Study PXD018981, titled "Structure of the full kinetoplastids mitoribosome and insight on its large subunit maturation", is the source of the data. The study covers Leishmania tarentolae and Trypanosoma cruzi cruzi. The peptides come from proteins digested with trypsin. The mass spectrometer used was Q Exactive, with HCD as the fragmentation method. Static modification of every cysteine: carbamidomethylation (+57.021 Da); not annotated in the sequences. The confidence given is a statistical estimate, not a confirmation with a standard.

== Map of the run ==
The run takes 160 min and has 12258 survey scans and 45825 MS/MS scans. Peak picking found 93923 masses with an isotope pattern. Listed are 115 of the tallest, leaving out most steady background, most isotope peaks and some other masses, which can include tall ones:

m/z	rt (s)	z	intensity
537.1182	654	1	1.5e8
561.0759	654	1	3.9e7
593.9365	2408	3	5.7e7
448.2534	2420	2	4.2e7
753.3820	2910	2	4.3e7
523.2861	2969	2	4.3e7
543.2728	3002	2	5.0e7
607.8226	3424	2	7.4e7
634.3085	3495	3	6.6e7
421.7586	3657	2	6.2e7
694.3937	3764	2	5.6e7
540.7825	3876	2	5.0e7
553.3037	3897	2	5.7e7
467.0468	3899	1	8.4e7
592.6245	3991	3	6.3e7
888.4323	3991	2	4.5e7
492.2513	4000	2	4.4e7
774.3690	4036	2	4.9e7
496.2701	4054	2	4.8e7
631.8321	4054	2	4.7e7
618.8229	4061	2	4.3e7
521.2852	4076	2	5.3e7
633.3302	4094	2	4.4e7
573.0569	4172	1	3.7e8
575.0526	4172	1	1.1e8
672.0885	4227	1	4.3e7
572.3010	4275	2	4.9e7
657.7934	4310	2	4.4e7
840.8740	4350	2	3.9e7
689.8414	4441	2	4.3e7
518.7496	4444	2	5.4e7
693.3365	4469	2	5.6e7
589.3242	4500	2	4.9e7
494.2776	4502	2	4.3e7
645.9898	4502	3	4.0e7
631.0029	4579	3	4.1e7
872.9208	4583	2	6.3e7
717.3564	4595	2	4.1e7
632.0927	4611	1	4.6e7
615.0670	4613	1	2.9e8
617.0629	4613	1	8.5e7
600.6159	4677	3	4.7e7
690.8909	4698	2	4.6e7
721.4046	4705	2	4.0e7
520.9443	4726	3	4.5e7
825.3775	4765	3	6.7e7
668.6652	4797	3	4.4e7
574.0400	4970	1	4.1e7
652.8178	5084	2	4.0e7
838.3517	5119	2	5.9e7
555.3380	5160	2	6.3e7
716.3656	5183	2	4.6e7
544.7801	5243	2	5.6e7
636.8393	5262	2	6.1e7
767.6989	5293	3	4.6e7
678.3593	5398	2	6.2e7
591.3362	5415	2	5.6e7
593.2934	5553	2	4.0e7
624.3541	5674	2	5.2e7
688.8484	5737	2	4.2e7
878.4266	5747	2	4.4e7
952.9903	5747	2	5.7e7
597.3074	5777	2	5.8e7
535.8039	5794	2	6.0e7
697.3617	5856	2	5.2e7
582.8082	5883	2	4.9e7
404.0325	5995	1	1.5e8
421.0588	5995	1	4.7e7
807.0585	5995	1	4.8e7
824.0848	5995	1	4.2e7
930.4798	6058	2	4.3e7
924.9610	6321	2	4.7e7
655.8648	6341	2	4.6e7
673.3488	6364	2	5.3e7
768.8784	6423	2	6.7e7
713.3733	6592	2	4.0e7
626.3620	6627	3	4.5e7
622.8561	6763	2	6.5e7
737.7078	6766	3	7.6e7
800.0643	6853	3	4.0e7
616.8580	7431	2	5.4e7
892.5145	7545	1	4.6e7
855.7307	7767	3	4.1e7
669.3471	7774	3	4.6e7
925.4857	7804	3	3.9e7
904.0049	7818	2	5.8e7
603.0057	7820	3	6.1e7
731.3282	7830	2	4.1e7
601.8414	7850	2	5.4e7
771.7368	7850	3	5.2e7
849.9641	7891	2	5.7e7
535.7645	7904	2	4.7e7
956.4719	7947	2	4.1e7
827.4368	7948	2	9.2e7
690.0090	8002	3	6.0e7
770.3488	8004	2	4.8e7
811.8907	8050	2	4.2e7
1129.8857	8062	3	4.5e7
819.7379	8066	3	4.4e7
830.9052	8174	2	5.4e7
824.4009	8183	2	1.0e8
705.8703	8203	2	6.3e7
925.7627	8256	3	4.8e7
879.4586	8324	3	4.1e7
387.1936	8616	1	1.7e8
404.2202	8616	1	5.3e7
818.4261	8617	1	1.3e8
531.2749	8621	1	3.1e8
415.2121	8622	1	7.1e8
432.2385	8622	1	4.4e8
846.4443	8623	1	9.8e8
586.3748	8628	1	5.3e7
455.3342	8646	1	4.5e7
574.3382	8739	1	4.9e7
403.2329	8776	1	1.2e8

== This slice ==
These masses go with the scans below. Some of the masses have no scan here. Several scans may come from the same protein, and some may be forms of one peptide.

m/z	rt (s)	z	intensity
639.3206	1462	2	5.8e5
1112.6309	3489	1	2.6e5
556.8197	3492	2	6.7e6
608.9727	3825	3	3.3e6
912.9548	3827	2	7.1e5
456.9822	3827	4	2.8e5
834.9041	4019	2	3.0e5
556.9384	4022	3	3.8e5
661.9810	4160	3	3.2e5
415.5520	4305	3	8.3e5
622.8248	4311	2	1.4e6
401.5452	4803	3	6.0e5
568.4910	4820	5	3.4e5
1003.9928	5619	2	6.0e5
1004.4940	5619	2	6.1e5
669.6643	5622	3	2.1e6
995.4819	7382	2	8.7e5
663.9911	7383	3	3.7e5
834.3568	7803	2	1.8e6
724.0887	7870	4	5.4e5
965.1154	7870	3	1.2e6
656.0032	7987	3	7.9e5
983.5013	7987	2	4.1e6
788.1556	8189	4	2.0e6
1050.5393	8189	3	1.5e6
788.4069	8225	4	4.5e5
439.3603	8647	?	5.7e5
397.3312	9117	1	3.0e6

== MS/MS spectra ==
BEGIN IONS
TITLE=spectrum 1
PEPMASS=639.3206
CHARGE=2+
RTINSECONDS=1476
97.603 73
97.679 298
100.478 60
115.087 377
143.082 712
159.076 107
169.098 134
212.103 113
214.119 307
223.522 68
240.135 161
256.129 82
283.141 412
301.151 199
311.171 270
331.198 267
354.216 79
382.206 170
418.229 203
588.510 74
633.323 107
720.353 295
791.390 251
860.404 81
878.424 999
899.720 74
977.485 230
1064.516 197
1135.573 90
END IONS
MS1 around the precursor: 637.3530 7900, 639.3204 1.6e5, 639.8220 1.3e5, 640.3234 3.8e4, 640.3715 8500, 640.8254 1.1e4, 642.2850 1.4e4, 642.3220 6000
First choice: AAASVSASSQSPSK, probability 99%
Assignments:
ion	m/z
a2	115.087
b2	143.082
int. AS	159.076
b3	214.119
b4-H2O	283.141
b4	301.151
y3	331.198
b5-H2O	382.206
y4	418.229
y6	633.323
y7	720.353
y8	791.390
b10	860.404
y9	878.424
y10	977.485
y11	1064.516
y12	1135.573

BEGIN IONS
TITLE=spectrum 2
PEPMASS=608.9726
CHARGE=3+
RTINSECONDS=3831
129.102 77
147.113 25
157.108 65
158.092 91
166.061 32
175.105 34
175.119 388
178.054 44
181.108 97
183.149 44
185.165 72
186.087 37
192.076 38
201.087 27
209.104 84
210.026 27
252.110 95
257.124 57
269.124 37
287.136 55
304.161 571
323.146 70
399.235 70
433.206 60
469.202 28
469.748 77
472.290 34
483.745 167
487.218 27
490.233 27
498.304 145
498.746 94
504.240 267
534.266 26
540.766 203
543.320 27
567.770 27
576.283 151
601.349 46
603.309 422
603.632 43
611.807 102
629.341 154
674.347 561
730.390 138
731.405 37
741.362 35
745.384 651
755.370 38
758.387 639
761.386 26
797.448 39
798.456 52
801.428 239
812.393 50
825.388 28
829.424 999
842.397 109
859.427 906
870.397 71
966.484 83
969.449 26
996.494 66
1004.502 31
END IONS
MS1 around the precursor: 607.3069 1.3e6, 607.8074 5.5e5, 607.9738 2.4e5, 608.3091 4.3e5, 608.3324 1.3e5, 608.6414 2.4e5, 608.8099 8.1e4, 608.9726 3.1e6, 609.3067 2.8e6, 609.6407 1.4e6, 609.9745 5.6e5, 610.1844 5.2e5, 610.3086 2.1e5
First choice: RLEVMEAHNAAVAEER, probability 99%
Assignments:
ion	m/z
y1-H2O	157.108
y1-NH3	158.092
y1	175.119
int. AH-CO	181.108
int. NA	186.087
int. EA	201.087
int. AH	209.104
int. HN	252.110
int. NAA	257.124
y2-NH3	287.136
y2	304.161
int. AHN	323.146
b3	399.235
y3	433.206
b8(2+)	483.745
y4-NH3	487.218
y9-NH3(2+)	490.233
b4	498.304
y9(2+)	498.746
y4	504.240
y10(2+)	534.266
b9(2+)	540.766
b10-NH3(2+)	567.770
b10(2+)	576.283
a5	601.349
y5	603.309
b11(2+)	611.807
b5	629.341
y6	674.347
a6	730.390
b6-NH3	741.362
y7	745.384
b6	758.387
a7	801.428
b7-NH3	812.393
b7	829.424
y8-NH3	842.397
y8	859.427
b8	966.484
y9	996.494

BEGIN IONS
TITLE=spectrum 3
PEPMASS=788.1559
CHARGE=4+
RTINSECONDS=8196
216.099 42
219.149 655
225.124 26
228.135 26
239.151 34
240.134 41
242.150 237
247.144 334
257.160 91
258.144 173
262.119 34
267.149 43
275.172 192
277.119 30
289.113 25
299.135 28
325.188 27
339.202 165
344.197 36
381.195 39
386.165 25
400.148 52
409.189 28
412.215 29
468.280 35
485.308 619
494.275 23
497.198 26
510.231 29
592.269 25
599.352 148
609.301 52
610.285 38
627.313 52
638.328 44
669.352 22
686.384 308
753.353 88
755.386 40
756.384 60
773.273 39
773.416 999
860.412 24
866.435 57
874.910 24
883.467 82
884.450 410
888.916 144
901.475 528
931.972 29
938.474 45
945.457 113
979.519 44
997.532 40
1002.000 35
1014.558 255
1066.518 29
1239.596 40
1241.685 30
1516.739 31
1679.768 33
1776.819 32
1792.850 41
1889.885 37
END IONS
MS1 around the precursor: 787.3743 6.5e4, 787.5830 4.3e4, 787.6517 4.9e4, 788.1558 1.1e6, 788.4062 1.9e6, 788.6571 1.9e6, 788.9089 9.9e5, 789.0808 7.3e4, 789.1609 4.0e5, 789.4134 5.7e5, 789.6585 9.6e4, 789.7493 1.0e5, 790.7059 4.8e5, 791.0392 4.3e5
First choice: FVPPWEKDGKTAEEFFGGILQSSNPIQK, probability 90%
Assignments:
ion	m/z
int. QS	216.099
a2	219.149
int. GGI	228.135
int. LQ	242.150
b2	247.144
y2-H2O	257.160
y2-NH3	258.144
int. FGG	262.119
y2	275.172
int. EF	277.119
int. SSN	289.113
int. SNP	299.135
int. NPI	325.188
int. PIQ	339.202
b3	344.197
int. PPW	381.195
int. SSNP	386.165
int. FFGG	409.189
y4-NH3	468.280
y4	485.308
int. PPWE	510.231
y5	599.352
int. PPWEK	638.328
y6-NH3	669.352
y6	686.384
int. PPWEKD	753.353
y7	773.416
y8-H2O	883.467
y8	901.475
y9-NH3	997.532
y9	1014.558
y12	1241.685

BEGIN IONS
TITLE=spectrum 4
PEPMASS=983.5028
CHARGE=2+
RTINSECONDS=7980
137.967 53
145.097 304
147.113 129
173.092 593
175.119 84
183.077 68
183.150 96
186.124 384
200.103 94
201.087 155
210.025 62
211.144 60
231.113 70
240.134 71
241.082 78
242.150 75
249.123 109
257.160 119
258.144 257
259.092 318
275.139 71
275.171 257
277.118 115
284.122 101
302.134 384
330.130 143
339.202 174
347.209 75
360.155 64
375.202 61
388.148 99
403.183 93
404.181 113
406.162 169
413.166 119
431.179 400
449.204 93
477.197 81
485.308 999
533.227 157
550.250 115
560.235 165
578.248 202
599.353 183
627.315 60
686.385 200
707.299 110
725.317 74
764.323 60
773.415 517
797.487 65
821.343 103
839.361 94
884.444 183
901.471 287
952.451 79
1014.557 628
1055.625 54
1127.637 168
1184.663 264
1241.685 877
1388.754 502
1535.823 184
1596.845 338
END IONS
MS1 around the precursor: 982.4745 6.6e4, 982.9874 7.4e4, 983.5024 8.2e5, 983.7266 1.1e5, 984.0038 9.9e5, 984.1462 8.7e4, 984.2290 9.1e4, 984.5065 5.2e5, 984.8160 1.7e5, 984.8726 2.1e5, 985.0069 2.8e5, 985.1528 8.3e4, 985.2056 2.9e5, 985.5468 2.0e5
Against scan 3, this peptide measures about 1183.60 Da lighter. Shared peaks include scan 3's y2, y4, y5, y6, y7, y8, y9 and y12.
First choice: TAEEFFGGILQSSNPIQK, probability 99%
Assignments:
ion	m/z
a2	145.097
y1	147.113
b2	173.092
int. AE-H2O	183.077
int. PI-CO	183.150
int. AE	201.087
int. PI	211.144
int. EE-H2O	241.082
int. LQ	242.150
int. EF-CO	249.123
y2-H2O	257.160
y2-NH3	258.144
int. EE	259.092
y2	275.171
int. EF	277.118
b3-H2O	284.122
b3	302.134
int. AEE	330.130
int. PIQ	339.202
int. FGGI	375.202
int. EEF-H2O	388.148
a4	403.183
int. EEF	406.162
b4-H2O	413.166
b4	431.179
int. AEEF	477.197
y4	485.308
a5	550.250
b5-H2O	560.235
b5	578.248
y5	599.353
y6	686.385
b6-H2O	707.299
b6	725.317
b7-H2O	764.323
y7	773.415
b8-H2O	821.343
b8	839.361
y8-NH3	884.444
y8	901.471
b9	952.451
y9	1014.557
y10	1127.637
y11	1184.663
y12	1241.685
y13	1388.754
y14	1535.823

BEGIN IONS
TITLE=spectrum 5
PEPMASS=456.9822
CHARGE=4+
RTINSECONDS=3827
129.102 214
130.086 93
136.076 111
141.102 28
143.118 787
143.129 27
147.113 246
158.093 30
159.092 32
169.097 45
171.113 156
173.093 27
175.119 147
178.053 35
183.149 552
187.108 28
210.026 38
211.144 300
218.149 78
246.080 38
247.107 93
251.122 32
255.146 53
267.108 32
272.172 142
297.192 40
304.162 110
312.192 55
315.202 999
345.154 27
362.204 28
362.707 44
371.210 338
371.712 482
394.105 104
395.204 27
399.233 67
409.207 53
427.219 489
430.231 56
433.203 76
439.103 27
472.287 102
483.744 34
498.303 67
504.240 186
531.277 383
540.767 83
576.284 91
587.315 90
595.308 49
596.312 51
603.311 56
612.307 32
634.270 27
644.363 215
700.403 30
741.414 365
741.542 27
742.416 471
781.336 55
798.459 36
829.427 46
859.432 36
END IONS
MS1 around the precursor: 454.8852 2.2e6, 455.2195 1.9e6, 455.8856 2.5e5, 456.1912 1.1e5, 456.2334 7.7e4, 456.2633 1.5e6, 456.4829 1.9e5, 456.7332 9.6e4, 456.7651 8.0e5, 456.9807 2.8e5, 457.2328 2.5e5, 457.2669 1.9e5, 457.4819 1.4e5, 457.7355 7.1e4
The same neutral mass as scan 2, at another charge and at about the same time. The peaks in common include scan 2's b9(2+), b10(2+), y1, y2, y3, y4, y5 and y8.
First choice: RLEVMEAHNAAVAEER, probability 90%
Assignments:
ion	m/z
y1-NH3	158.093
y1	175.119
y2	304.162
b3	399.233
y3	433.203
b8(2+)	483.744
b4	498.303
y4	504.240
b9(2+)	540.767
b10(2+)	576.284
y5	603.311
b7	829.427
y8	859.432
Probable second peptide in the scan: GLPLTDPAK (2+, m/z 456.26): y1 147.113, b2 171.113, y2 218.149, y3 315.202, y4 430.231, y5 531.277, y6 644.363, y7 741.414

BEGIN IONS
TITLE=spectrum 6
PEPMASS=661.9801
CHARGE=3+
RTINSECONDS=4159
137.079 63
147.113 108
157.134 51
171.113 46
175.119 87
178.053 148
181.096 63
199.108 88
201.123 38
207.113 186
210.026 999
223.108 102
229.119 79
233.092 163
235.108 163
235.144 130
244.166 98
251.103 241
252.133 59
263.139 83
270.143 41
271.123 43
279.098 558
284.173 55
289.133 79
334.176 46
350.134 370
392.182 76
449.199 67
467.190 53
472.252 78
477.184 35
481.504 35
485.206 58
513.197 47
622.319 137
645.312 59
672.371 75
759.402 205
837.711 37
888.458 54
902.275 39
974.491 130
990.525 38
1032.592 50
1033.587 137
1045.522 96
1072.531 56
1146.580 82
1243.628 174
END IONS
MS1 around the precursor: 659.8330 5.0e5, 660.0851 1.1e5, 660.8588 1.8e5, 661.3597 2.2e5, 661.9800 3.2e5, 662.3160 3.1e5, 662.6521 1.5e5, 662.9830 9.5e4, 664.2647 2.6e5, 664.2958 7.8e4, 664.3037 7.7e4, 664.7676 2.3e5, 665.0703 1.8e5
First choice: YDAYVEPTASQSSLSTHK, probability 99%
Assignments:
ion	m/z
y1	147.113
a2	251.103
int. PTA-H2O	252.133
int. PTA	270.143
b2	279.098
y2	284.173
int. AYV	334.176
b3	350.134
int. YVE	392.182
y4	472.252
a4	485.206
b4	513.197
y12(2+)	622.319
y6	672.371
y7	759.402
y9	974.491
y10	1045.522
y11	1146.580
y12	1243.628

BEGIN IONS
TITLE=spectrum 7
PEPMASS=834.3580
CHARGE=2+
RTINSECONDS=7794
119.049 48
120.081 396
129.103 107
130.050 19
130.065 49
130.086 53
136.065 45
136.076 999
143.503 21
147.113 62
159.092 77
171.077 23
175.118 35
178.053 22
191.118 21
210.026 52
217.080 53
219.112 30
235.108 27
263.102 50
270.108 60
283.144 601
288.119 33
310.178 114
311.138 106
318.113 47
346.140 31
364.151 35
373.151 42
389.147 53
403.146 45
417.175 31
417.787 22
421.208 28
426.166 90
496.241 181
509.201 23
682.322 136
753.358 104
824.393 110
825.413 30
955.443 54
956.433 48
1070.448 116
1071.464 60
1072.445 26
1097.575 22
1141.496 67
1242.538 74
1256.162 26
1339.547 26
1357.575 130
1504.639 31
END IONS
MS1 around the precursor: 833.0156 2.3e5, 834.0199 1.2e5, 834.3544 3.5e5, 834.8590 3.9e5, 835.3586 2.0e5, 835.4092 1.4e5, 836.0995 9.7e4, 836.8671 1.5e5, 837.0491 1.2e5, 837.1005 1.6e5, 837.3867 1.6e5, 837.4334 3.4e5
First choice: YFDTADMAAWGEYK, probability 99%
Assignments:
ion	m/z
imm. F	120.081
y1-H2O	129.103
y1-NH3	130.086
imm. Y	136.076
y1	147.113
imm. W	159.092
int. DT	217.080
int. FD-CO	235.108
int. FD	263.102
int. DTA-H2O	270.108
a2	283.144
int. DTA	288.119
y2	310.178
b2	311.138
int. ADM	318.113
int. FDT-H2O	346.140
int. FDT	364.151
int. WGE	373.151
int. ADMA	389.147
int. DTAD	403.146
y3-H2O	421.208
b3	426.166
y4	496.241
b4-H2O	509.201
y5	682.322
y6	753.358
y7	824.393
y8	955.443
y9	1070.448
y10	1141.496
y11	1242.538
y12-H2O	1339.547
y12	1357.575
y13	1504.639

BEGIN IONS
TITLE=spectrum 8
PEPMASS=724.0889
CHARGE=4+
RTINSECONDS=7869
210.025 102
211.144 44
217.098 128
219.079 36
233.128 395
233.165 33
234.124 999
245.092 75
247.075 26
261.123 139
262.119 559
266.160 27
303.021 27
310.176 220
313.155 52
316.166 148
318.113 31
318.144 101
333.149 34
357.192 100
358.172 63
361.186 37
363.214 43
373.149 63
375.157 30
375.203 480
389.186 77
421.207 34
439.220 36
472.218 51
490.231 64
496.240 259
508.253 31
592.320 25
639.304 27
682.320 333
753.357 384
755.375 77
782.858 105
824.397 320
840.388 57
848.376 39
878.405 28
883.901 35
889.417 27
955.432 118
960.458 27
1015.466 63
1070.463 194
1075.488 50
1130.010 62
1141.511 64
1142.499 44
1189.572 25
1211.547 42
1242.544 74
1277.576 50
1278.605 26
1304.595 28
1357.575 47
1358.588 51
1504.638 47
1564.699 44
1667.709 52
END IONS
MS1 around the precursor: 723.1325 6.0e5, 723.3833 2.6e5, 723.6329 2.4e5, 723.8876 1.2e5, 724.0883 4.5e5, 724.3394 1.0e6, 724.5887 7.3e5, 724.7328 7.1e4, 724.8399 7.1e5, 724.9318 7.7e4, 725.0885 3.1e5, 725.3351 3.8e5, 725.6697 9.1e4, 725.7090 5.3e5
Against scan 7, the neutral mass is about 1225.63 Da heavier. The peaks in common include scan 7's y5, y6, y7, y8, y9, y11, y12 and y13.
First choice: NFLPYGATPHKYFDTADMAAWGEYK, probability 99%
Assignments:
ion	m/z
int. LP	211.144
int. DM-CO	219.079
int. PY-CO	233.128
a2	234.124
b2-NH3	245.092
int. DM	247.075
int. PY	261.123
b2	262.119
int. HK	266.160
y2	310.176
int. ADM	318.113
int. PYG	318.144
y5-NH3(2+)	333.149
b3-H2O	357.192
int. PHK	363.214
int. WGE	373.149
b3	375.203
int. PYGA	389.186
y3-H2O	421.207
y3	439.220
int. PYGAT	490.231
y4	496.240
y5	682.320
y6	753.357
y7	824.397
y22(3+)	840.388
y8	955.432
y17(2+)	1015.466
y9	1070.463
y20(2+)	1130.010
y21(2+)	1211.547
y11	1242.544
y12	1357.575
y12+i	1358.588
y13	1504.638
y14	1667.709

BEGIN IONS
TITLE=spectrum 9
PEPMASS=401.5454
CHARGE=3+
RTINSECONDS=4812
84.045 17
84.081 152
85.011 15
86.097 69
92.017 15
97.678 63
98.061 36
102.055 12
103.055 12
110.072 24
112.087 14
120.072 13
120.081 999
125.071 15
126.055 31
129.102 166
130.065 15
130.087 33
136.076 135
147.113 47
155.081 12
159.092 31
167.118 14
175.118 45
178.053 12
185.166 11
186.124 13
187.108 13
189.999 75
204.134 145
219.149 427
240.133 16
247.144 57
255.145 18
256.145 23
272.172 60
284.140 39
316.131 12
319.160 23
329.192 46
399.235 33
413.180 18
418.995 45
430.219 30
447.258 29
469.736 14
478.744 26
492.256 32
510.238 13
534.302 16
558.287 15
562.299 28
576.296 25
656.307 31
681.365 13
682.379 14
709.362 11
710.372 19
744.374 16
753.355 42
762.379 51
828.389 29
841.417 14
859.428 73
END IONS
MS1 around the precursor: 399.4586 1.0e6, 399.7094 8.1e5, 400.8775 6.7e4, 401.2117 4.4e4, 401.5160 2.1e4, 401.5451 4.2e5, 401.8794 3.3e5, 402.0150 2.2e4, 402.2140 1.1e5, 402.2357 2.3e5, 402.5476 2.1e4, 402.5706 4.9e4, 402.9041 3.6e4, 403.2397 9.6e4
First choice: FVPPWEKDGK, probability 99%
Assignments:
ion	m/z
imm. E-H2O	84.045
imm. K-NH3	84.081
imm. E	102.055
imm. F	120.081
y1-H2O	129.102
y1-NH3	130.087
y1	147.113
imm. W	159.092
y2-H2O	186.124
y2-NH3	187.108
y2	204.134
a2	219.149
b2	247.144
int. PW-CO	256.145
int. PW	284.140
int. WE	316.131
y3	319.160
int. PWE	413.180
y7(2+)	430.219
y4	447.258
y8-H2O(2+)	469.736
y8(2+)	478.744
int. PPWE	510.238
y5-H2O	558.287
y5	576.296
int. PWEKD	656.307
y6-H2O	744.374
int. PPWEKD	753.355
y6	762.379
y7-H2O	841.417
y7	859.428
Probable second peptide in the scan: RLEYFYGPR (3+, m/z 400.88): y1 175.118, y2 272.172, y3 329.192, b3 399.235, y4 492.256, b4 562.299, b5 709.362

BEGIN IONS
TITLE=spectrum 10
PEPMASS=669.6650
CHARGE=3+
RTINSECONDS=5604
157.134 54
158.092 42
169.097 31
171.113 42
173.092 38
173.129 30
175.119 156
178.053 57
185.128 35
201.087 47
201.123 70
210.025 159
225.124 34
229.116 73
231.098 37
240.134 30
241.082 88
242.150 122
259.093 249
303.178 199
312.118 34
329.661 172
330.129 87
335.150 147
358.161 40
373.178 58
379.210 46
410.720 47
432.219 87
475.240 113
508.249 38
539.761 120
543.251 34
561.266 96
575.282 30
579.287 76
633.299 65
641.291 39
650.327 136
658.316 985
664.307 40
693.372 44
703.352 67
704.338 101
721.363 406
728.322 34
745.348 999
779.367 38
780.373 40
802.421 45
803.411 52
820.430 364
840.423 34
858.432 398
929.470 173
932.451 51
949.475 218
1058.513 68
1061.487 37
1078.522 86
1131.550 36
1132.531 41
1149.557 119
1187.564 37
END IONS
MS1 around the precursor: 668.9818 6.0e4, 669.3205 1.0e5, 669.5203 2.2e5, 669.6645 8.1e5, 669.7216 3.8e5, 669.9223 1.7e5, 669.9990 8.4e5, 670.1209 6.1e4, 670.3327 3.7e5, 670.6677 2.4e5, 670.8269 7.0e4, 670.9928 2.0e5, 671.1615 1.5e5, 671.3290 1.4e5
First choice: QLHEAAAVEEALSPEEQR, probability 99%
Assignments:
ion	m/z
int. AL-CO	157.134
y1-NH3	158.092
int. AV	171.113
int. EA-CO	173.092
int. LS-CO	173.129
y1	175.119
int. AL	185.128
int. EA	201.087
int. LS	201.123
b2-NH3	225.124
int. EE-CO	231.098
int. EE-H2O	241.082
b2	242.150
int. EE	259.093
y2	303.178
int. EEA-H2O	312.118
y5(2+)	329.661
int. EEA	330.129
int. VEE	358.161
y6(2+)	373.178
b3	379.210
b8(2+)	410.720
y3	432.219
b9(2+)	475.240
b4	508.249
b10(2+)	539.761
y4-H2O	543.251
y4	561.266
b11(2+)	575.282
b5	579.287
b6-NH3	633.299
y5-NH3	641.291
b6	650.327
y5	658.316
a7	693.372
b7-H2O	703.352
b7-NH3	704.338
b7	721.363
y6-NH3	728.322
y6	745.348
b8-H2O	802.421
b8-NH3	803.411
b8	820.430
y7-H2O	840.423
y7	858.432
y8	929.470
b9-NH3	932.451
b9	949.475
y9	1058.513
b10-NH3	1061.487
b10	1078.522
b11-H2O	1131.550
b11-NH3	1132.531
b11	1149.557
y10	1187.564

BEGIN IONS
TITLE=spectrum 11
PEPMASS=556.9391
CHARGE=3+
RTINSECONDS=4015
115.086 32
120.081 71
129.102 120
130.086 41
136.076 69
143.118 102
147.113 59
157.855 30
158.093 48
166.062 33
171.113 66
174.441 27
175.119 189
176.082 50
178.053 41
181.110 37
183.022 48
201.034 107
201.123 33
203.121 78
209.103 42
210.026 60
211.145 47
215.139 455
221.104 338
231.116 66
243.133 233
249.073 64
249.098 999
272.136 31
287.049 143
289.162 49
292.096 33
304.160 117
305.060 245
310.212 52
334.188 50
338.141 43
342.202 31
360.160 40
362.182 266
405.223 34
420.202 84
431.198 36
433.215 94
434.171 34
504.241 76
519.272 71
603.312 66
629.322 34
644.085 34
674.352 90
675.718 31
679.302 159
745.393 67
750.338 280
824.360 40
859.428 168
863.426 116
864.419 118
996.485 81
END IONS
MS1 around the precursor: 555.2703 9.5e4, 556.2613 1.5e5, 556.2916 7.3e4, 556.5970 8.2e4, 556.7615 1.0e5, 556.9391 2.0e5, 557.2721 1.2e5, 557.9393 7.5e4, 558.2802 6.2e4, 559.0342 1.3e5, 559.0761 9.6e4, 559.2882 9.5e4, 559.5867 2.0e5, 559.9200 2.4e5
Compared with scan 2, this peptide measures about 156.10 Da lighter. The peaks in common include scan 2's y1, y2, y4, y5, y6, y7, y8 and y9. Shifted by that mass: scan 2's b3 to 243.133 (b2 here), b4 to 342.202 (b3 here).
First choice: LEVMEAHNAAVAEER, probability 99%
Assignments:
ion	m/z
y1-NH3	158.093
y1	175.119
a2	215.139
b2	243.133
y2	304.160
b3	342.202
int. EVM	360.160
int. VMEA	431.198
y4	504.241
y5	603.312
y6	674.352
y7	745.393
y8	859.428
y9	996.485

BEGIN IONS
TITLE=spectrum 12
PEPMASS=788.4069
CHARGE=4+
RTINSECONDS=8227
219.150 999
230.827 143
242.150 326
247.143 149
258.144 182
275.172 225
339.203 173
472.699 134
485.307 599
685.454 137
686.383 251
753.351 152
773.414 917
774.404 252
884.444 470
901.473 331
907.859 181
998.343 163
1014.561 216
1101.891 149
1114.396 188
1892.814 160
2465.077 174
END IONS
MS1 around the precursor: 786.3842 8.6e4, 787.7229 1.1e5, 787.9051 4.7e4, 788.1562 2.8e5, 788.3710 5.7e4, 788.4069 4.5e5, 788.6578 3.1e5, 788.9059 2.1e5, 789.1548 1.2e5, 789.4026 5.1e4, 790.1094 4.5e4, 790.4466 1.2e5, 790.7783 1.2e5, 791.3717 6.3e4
First choice: FVPPWEKDGKTAEEFFGGILQSSNPIQK at M+1, probability 90%
Assignments:
ion	m/z
a2	219.150
int. LQ	242.150
b2	247.143
y2-NH3	258.144
y2	275.172
int. PIQ	339.203
y4	485.307
y6	686.383
int. PPWEKD	753.351
y7	773.414
y8-NH3	884.444
y8	901.473
y9	1014.561

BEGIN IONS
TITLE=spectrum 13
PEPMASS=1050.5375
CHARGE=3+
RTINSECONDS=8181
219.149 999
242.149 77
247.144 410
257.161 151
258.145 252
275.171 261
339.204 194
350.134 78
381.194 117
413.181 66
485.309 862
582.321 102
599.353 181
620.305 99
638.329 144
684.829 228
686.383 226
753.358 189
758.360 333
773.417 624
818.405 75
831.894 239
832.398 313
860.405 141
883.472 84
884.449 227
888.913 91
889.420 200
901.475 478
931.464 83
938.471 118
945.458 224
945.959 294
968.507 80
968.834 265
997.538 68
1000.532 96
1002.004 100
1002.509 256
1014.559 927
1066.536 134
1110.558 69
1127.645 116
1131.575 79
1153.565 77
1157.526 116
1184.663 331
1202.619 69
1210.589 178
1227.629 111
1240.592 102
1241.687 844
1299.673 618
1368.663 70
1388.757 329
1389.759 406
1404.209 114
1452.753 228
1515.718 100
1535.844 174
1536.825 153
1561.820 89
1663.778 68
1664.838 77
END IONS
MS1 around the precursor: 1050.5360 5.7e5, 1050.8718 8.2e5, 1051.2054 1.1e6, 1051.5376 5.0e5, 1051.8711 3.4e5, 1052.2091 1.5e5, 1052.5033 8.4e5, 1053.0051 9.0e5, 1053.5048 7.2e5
Same neutral mass as scan 3, at another charge and at about the same time. Shared peaks include that scan's y2, y4, y5, y6, y7, y8, y9 and y12.
First choice: FVPPWEKDGKTAEEFFGGILQSSNPIQK, probability 99%
Assignments:
ion	m/z
a2	219.149
int. LQ	242.149
b2	247.144
y2-H2O	257.161
y2-NH3	258.145
y2	275.171
int. PIQ	339.204
int. PPW	381.194
int. PWE	413.181
y4	485.309
y5-NH3	582.321
y5	599.353
int. PPWEK	638.329
y6	686.383
int. PPWEKD	753.358
y7	773.417
y8-H2O	883.472
y8	901.475
b16-H2O(2+)	945.959
y9-NH3	997.538
y9	1014.559
y10	1127.645
y11	1184.663
y12	1241.687
y13	1388.757
y13+i	1389.759

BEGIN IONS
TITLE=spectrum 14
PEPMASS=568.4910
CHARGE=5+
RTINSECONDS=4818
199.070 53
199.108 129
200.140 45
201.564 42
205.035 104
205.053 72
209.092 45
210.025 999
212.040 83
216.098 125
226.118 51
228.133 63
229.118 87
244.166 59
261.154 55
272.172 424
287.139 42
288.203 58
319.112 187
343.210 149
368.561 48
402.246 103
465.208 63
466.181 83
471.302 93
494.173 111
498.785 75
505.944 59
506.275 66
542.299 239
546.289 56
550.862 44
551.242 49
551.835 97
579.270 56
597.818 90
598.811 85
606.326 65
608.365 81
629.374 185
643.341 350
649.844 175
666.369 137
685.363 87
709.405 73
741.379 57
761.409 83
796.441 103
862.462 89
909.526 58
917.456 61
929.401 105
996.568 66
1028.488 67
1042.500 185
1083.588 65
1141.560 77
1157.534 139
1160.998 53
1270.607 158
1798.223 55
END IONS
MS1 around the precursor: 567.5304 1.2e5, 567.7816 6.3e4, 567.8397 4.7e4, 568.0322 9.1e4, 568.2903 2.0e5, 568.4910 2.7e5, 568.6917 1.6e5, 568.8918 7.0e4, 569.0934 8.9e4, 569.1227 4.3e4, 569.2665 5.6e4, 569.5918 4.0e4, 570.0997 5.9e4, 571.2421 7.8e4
First choice: IPYRYDAYVEPTASQSSLSTHKAPR at M+1, probability 99%
Assignments:
ion	m/z
y2	272.172
y3	343.210
y4	471.302
y9(2+)	498.785
y10(2+)	542.299
y11-NH3(2+)	597.818
y11(2+)	606.326
y5	608.365
y12(2+)	649.844
y13(2+)	685.363
y6	709.405
y7	796.441
y8	909.526
y9	996.568
b8	1042.500
y10	1083.588
b9	1141.560
b10	1270.607

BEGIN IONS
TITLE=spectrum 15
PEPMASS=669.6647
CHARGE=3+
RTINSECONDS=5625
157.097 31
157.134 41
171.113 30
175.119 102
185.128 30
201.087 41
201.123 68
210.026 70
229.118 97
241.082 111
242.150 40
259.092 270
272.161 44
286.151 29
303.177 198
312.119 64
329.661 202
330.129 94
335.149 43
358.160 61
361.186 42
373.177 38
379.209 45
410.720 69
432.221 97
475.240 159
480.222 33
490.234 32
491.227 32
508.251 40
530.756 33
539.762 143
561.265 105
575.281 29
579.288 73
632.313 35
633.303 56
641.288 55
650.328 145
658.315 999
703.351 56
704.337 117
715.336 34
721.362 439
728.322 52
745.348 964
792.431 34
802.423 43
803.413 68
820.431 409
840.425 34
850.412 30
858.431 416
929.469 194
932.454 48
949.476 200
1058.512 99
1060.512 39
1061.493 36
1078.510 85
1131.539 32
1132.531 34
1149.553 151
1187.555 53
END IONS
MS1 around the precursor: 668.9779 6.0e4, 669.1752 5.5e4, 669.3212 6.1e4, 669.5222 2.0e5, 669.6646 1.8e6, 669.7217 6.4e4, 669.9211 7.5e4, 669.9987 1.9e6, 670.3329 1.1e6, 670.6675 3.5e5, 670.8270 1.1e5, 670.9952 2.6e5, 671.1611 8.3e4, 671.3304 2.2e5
The same precursor as scan 10 and at about the same time. Recurring here: scan 10's y5, y5(2+), y6, y6(2+), y7, y8, y9 and y10.
First choice: QLHEAAAVEEALSPEEQR, probability 99%
Assignments:
ion	m/z
int. AL-CO	157.134
int. AV	171.113
y1	175.119
int. AL	185.128
int. EA	201.087
int. LS	201.123
int. VE	229.118
int. EE-H2O	241.082
b2	242.150
int. EE	259.092
int. ALS	272.161
y2-NH3	286.151
y2	303.177
int. EEA-H2O	312.119
y5(2+)	329.661
int. EEA	330.129
int. VEE	358.160
b7(2+)	361.186
y6(2+)	373.177
b3	379.209
b8(2+)	410.720
y3	432.221
b9(2+)	475.240
b4-NH3	491.227
b4	508.251
b10-H2O(2+)	530.756
b10(2+)	539.762
y4	561.265
b11(2+)	575.281
b5	579.288
b6-H2O	632.313
b6-NH3	633.303
y5-NH3	641.288
b6	650.328
y5	658.315
b7-H2O	703.351
b7-NH3	704.337
b7	721.362
y6-NH3	728.322
y6	745.348
a8	792.431
b8-H2O	802.423
b8	820.431
y7-H2O	840.425
y7	858.431
y8	929.469
b9-NH3	932.454
b9	949.476
y9	1058.512
b10-H2O	1060.512
b10-NH3	1061.493
b10	1078.510
b11-H2O	1131.539
b11-NH3	1132.531
b11	1149.553
y10	1187.555

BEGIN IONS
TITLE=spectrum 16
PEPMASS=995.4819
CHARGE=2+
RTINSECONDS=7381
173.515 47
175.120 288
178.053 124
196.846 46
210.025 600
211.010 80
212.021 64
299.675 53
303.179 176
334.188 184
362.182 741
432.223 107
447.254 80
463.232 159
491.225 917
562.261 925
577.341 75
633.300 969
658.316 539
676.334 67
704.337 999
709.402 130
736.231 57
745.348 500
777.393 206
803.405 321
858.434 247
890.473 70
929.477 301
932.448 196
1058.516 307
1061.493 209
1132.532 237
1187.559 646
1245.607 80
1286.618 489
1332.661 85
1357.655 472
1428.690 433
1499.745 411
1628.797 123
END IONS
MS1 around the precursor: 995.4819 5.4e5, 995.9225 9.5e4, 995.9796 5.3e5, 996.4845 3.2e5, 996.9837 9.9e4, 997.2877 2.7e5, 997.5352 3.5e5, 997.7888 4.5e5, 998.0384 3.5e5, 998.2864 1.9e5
Relative to scan 15, this peptide measures about 17.02 Da lighter. Recurring here: that scan's y2, y3, y5, y6, y7, y8, y9 and y10. Shifted by that mass: that scan's b3 to 362.182, b4 to 491.225, b5 to 562.261, b6 to 633.300, b7 to 704.337.
First choice: [Gln->pyro-Glu]-QLHEAAAVEEALSPEEQR, probability 99%
Assignments:
ion	m/z
y1	175.120
y2	303.179
a3	334.188
b3	362.182
y3	432.223
a4	463.232
b4	491.225
b5	562.261
b6	633.300
y5	658.316
b7	704.337
y6	745.348
b8	803.405
y7	858.434
y8	929.477
b9	932.448
y9	1058.516
b10	1061.493
b11	1132.532
y10	1187.559
b12	1245.607
y11	1286.618
b13	1332.661
y12	1357.655
y13	1428.690
y14	1499.745
y15	1628.797

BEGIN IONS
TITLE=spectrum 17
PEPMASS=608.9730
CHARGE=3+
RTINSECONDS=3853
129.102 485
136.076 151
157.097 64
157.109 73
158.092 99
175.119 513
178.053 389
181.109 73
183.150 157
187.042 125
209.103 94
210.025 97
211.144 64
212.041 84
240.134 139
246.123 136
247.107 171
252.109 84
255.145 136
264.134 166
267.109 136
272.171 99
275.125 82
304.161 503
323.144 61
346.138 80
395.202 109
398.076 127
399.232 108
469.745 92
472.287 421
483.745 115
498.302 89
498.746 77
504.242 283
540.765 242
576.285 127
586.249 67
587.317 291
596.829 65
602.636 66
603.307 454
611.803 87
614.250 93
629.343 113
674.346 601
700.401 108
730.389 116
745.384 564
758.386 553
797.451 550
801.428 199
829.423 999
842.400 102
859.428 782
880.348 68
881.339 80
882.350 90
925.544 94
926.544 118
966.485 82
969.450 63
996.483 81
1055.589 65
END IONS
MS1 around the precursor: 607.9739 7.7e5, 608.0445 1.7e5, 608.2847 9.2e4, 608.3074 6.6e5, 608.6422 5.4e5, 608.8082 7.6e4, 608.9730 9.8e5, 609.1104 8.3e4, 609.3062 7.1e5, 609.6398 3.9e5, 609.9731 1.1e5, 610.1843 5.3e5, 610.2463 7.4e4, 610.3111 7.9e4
The same precursor as scan 2 and at about the same time. The peaks in common include that scan's y2, y4, y5, y6, y7, y8, y9 and y9(2+).
First choice: RLEVMEAHNAAVAEER, probability 99%
Assignments:
ion	m/z
y1-H2O	157.109
y1-NH3	158.092
y1	175.119
int. AH-CO	181.109
int. AH	209.103
int. HN	252.109
y2	304.161
int. AHN	323.144
b3	399.232
b8(2+)	483.745
b4	498.302
y9(2+)	498.746
y4	504.242
b9(2+)	540.765
b10(2+)	576.285
y5	603.307
b11(2+)	611.803
b5	629.343
y6	674.346
a6	730.389
y7	745.384
b6	758.386
a7	801.428
b7	829.423
y8-NH3	842.400
y8	859.428
b8	966.485
y9	996.483
Probable second peptide in the scan: QYAMHHEKPLDSLPR (3+, m/z 607.97): y2 272.171, y4 472.287, y5 587.317, y6 700.401, y7 797.451, y8 925.544

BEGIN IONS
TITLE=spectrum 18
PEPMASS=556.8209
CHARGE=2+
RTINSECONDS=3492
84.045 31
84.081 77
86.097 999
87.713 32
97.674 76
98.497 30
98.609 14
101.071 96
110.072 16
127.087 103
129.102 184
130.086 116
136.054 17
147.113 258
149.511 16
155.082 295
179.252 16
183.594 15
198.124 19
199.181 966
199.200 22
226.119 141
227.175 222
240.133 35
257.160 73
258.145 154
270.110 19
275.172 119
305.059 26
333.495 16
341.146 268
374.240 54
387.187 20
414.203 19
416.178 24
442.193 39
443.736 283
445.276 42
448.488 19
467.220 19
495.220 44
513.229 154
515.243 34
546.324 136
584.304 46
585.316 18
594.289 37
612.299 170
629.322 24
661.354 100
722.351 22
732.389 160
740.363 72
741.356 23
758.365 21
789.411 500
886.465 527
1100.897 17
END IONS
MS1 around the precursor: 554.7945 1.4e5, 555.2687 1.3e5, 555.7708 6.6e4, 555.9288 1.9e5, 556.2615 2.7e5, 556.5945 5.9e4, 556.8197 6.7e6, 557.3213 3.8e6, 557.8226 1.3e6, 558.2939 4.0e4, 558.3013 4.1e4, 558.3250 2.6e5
First choice: LIPGADTAVQK, probability 99%
Assignments:
ion	m/z
imm. Q-NH3	84.045
imm. K-NH3	84.081
imm. L/I	86.097
imm. Q	101.071
int. PG-CO	127.087
y1-H2O	129.102
y1-NH3	130.086
y1	147.113
int. PG	155.082
a2	199.181
int. PGA	226.119
b2	227.175
y2-H2O	257.160
y2-NH3	258.145
y2	275.172
int. PGAD	341.146
y3	374.240
int. DTAV	387.187
int. PGADT	442.193
y9(2+)	443.736
y4	445.276
int. PGADTA	513.229
y5	546.324
y6	661.354
y7	732.389
y8	789.411
y9	886.465

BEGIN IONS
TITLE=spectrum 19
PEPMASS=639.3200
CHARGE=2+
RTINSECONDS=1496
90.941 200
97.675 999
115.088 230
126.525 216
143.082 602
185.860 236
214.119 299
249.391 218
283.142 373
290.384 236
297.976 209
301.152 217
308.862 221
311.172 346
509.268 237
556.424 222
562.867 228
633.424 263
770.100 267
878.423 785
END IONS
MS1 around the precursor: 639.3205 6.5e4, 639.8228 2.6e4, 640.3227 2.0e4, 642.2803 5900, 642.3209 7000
Same precursor as scan 1 and at about the same time. The peaks in common include that scan's b2, b3, b4 and y9.
First choice: AAASVSASSQSPSK, probability 90%
Assignments:
ion	m/z
a2	115.088
b2	143.082
b3	214.119
b4-H2O	283.142
b4	301.152
y9	878.423

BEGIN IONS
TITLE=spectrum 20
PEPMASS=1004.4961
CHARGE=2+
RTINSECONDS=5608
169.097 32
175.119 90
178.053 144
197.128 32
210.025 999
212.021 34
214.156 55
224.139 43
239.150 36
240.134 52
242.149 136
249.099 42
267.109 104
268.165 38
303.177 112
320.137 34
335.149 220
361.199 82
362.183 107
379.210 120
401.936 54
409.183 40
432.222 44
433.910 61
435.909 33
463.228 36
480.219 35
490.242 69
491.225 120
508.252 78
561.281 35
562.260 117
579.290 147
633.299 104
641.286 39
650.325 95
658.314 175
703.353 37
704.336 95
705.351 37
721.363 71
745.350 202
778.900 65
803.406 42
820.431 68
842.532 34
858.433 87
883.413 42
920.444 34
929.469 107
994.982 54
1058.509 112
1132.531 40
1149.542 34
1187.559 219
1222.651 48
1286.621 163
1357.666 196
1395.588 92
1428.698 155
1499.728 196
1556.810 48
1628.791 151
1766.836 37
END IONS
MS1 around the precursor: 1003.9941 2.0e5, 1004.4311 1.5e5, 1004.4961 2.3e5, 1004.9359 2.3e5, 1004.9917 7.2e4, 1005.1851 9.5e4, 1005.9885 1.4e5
First choice: QLHEAAAVEEALSPEEQR at M+1, probability 99%
Assignments:
ion	m/z
y1	175.119
a2	214.156
b2-H2O	224.139
b2	242.149
int. HE-H2O	249.099
int. HE	267.109
y2	303.177
b3-H2O	361.199
b3-NH3	362.183
b3	379.210
int. HEAA	409.183
y3	432.222
b4-H2O	490.242
b4-NH3	491.225
b4	508.252
b5-H2O	561.281
b5-NH3	562.260
b5	579.290
b6-NH3	633.299
y5-NH3	641.286
b6	650.325
y5	658.314
b7-H2O	703.353
b7-NH3	704.336
b7	721.363
y6	745.350
b8-NH3	803.406
b8	820.431
y7	858.433
y16(2+)	883.413
y8	929.469
p-H2O(2+)	994.982
y9	1058.509
b11-NH3	1132.531
b11	1149.542
y10	1187.559
y11	1286.621
y12	1357.666
y13	1428.698
y14	1499.728
y15	1628.791

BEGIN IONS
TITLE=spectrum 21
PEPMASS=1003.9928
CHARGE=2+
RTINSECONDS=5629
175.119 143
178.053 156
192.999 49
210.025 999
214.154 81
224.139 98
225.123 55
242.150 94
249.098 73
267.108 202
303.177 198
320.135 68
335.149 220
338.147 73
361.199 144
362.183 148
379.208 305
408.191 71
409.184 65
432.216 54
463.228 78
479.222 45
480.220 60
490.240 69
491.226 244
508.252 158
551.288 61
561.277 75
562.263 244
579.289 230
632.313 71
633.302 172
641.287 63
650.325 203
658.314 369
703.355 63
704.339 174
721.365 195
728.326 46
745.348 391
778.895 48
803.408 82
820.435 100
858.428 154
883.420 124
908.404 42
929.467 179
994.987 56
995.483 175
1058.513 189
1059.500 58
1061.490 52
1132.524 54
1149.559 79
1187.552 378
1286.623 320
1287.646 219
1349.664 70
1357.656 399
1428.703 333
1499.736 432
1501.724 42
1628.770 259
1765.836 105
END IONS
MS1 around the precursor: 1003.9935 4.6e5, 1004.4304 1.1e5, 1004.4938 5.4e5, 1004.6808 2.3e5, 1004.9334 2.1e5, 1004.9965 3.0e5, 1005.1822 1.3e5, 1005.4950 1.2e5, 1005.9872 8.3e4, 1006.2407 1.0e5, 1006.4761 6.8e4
The same neutral mass as scan 15, in a different charge state and at about the same time. Shared peaks include that scan's y2, y3, y5, y6, y7, y8, y9 and y10.
First choice: QLHEAAAVEEALSPEEQR, probability 99%
Assignments:
ion	m/z
y1	175.119
a2	214.154
b2-H2O	224.139
b2-NH3	225.123
b2	242.150
int. HE-H2O	249.098
int. HE	267.108
y2	303.177
int. HEA-H2O	320.135
int. HEA	338.147
b3-H2O	361.199
b3-NH3	362.183
b3	379.208
int. HEAA	409.184
y3	432.216
b4-H2O	490.240
b4-NH3	491.226
b4	508.252
b5-H2O	561.277
b5-NH3	562.263
b5	579.289
b6-H2O	632.313
b6-NH3	633.302
y5-NH3	641.287
b6	650.325
y5	658.314
b7-H2O	703.355
b7-NH3	704.339
b7	721.365
y6-NH3	728.326
y6	745.348
b8-NH3	803.408
b8	820.435
y7	858.428
y16(2+)	883.420
y8	929.467
p-H2O(2+)	994.987
p-NH3(2+)	995.483
y9	1058.513
b10-NH3	1061.490
b11-NH3	1132.524
b11	1149.559
y10	1187.552
y11	1286.623
b13	1349.664
y12	1357.656
y13	1428.703
y14	1499.736
y15	1628.770
y16	1765.836

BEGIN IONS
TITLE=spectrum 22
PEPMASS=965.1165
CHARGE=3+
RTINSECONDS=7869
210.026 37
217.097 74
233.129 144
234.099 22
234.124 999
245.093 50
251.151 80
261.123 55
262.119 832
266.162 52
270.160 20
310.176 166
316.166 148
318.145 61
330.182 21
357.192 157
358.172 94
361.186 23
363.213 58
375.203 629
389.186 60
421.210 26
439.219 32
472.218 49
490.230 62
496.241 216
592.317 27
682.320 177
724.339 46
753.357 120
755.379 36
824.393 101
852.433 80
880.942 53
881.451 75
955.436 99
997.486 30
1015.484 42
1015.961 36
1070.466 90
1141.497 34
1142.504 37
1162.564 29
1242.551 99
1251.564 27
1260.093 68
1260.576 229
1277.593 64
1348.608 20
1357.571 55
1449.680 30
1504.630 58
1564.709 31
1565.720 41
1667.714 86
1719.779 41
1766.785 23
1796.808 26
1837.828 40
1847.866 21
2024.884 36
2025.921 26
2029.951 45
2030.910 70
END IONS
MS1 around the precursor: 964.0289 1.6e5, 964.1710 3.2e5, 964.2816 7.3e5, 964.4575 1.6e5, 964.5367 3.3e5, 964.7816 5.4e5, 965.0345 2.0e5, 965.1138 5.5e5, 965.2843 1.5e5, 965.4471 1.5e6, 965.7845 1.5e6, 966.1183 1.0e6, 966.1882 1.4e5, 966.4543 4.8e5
The same neutral mass as scan 8, in a different charge state and at about the same time. Recurring here: scan 8's y6, y7, y8, y9, y11, y12, y13 and y14.
First choice: NFLPYGATPHKYFDTADMAAWGEYK, probability 99%
Assignments:
ion	m/z
int. PY-CO	233.129
a2	234.124
b2-NH3	245.093
int. PY	261.123
b2	262.119
int. HK	266.162
y2	310.176
int. PYG	318.145
b3-H2O	357.192
b3-NH3	358.172
int. PHK	363.213
b3	375.203
int. PYGA	389.186
y3-H2O	421.210
y3	439.219
int. PYGAT	490.230
y4	496.241
y5	682.320
y6	753.357
y7	824.393
y8	955.436
y9	1070.466
y10	1141.497
y10+i	1142.504
y11	1242.551
y22-NH3(2+)	1251.564
y12	1357.571
y13	1504.630
y14	1667.714

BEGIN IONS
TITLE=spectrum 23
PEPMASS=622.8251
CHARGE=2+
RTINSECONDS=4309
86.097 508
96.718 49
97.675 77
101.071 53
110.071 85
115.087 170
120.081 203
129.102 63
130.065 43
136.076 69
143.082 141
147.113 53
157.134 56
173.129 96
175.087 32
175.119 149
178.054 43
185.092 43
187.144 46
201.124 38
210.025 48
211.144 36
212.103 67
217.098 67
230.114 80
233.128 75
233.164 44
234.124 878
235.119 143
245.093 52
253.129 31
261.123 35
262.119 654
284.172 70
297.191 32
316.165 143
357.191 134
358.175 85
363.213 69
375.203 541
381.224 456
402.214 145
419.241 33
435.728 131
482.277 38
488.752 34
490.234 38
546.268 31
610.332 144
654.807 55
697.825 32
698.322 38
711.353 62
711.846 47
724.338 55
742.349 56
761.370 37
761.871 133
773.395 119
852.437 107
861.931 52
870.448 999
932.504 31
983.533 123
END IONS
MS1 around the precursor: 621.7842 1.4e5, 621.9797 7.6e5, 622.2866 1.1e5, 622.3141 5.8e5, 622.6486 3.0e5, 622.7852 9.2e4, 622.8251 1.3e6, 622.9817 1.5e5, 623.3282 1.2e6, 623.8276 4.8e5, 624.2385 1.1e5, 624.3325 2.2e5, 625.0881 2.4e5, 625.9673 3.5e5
First choice: NFLPYGATPHK, probability 99%
Assignments:
ion	m/z
imm. L/I	86.097
imm. H	110.071
imm. F	120.081
y1-H2O	129.102
imm. Y	136.076
y1	147.113
int. LP	211.144
int. GAT-H2O	212.103
int. GAT	230.114
int. PY-CO	233.128
a2	234.124
int. PH	235.119
b2-NH3	245.093
int. PY	261.123
b2	262.119
y2	284.172
b3-H2O	357.191
b3-NH3	358.175
y3-H2O	363.213
b3	375.203
y3	381.224
y8(2+)	435.728
y4	482.277
int. PYGAT	490.234
y6	610.332
y7	773.395
y8-H2O	852.437
y8	870.448
y9	983.533

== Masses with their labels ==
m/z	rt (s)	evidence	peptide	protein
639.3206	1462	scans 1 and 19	AAASVSASSQSPSK	Uncharacterized protein (A0A640KT76)
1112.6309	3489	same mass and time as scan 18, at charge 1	LIPGADTAVQK	Uncharacterized protein (A0A640KT76)
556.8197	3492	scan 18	LIPGADTAVQK	Uncharacterized protein (A0A640KT76)
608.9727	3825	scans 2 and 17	RLEVMEAHNAAVAEER	Uncharacterized protein (A0A640KT76)
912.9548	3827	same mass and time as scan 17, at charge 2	RLEVMEAHNAAVAEER	Uncharacterized protein (A0A640KT76)
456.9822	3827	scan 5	RLEVMEAHNAAVAEER	Uncharacterized protein (A0A640KT76)
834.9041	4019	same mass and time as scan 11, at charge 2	LEVMEAHNAAVAEER	Uncharacterized protein (A0A640KT76)
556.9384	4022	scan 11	LEVMEAHNAAVAEER	Uncharacterized protein (A0A640KT76)
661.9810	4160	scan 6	YDAYVEPTASQSSLSTHK	Uncharacterized protein (A0A640KT76)
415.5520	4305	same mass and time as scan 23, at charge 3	NFLPYGATPHK	Uncharacterized protein (A0A640KT76)
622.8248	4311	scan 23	NFLPYGATPHK	Uncharacterized protein (A0A640KT76)
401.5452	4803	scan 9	FVPPWEKDGK	Uncharacterized protein (A0A640KT76)
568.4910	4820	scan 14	IPYRYDAYVEPTASQSSLSTHKAPR at M+1	Uncharacterized protein (A0A640KT76)
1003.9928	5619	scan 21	QLHEAAAVEEALSPEEQR	Uncharacterized protein (A0A640KT76)
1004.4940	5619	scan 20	QLHEAAAVEEALSPEEQR at M+1	Uncharacterized protein (A0A640KT76)
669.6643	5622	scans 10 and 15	QLHEAAAVEEALSPEEQR	Uncharacterized protein (A0A640KT76)
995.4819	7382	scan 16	[Gln->pyro-Glu]-QLHEAAAVEEALSPEEQR	Uncharacterized protein (A0A640KT76)
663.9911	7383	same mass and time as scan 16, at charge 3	[Gln->pyro-Glu]-QLHEAAAVEEALSPEEQR	Uncharacterized protein (A0A640KT76)
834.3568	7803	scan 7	YFDTADMAAWGEYK	Uncharacterized protein (A0A640KT76)
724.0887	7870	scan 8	NFLPYGATPHKYFDTADMAAWGEYK	Uncharacterized protein (A0A640KT76)
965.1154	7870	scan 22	NFLPYGATPHKYFDTADMAAWGEYK	Uncharacterized protein (A0A640KT76)
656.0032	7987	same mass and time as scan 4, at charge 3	TAEEFFGGILQSSNPIQK	Uncharacterized protein (A0A640KT76)
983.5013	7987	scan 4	TAEEFFGGILQSSNPIQK	Uncharacterized protein (A0A640KT76)
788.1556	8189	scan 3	FVPPWEKDGKTAEEFFGGILQSSNPIQK	Uncharacterized protein (A0A640KT76)
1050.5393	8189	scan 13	FVPPWEKDGKTAEEFFGGILQSSNPIQK	Uncharacterized protein (A0A640KT76)
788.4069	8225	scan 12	FVPPWEKDGKTAEEFFGGILQSSNPIQK at M+1	Uncharacterized protein (A0A640KT76)
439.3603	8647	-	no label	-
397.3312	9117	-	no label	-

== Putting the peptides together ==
- Scans 1, 2, 3, 4, 5, 6, 7, 8, 9, 10, 11, 12, 13, 14, 15, 16, 17, 18, 19, 20, 21, 22 and 23: 13 peptides of Uncharacterized protein (LtaPh_3543600, A0A640KT76). These scans cover residues 22-49, 59-92, 94-118, 123-136, 157-181 and 204-214 of its 549 residues.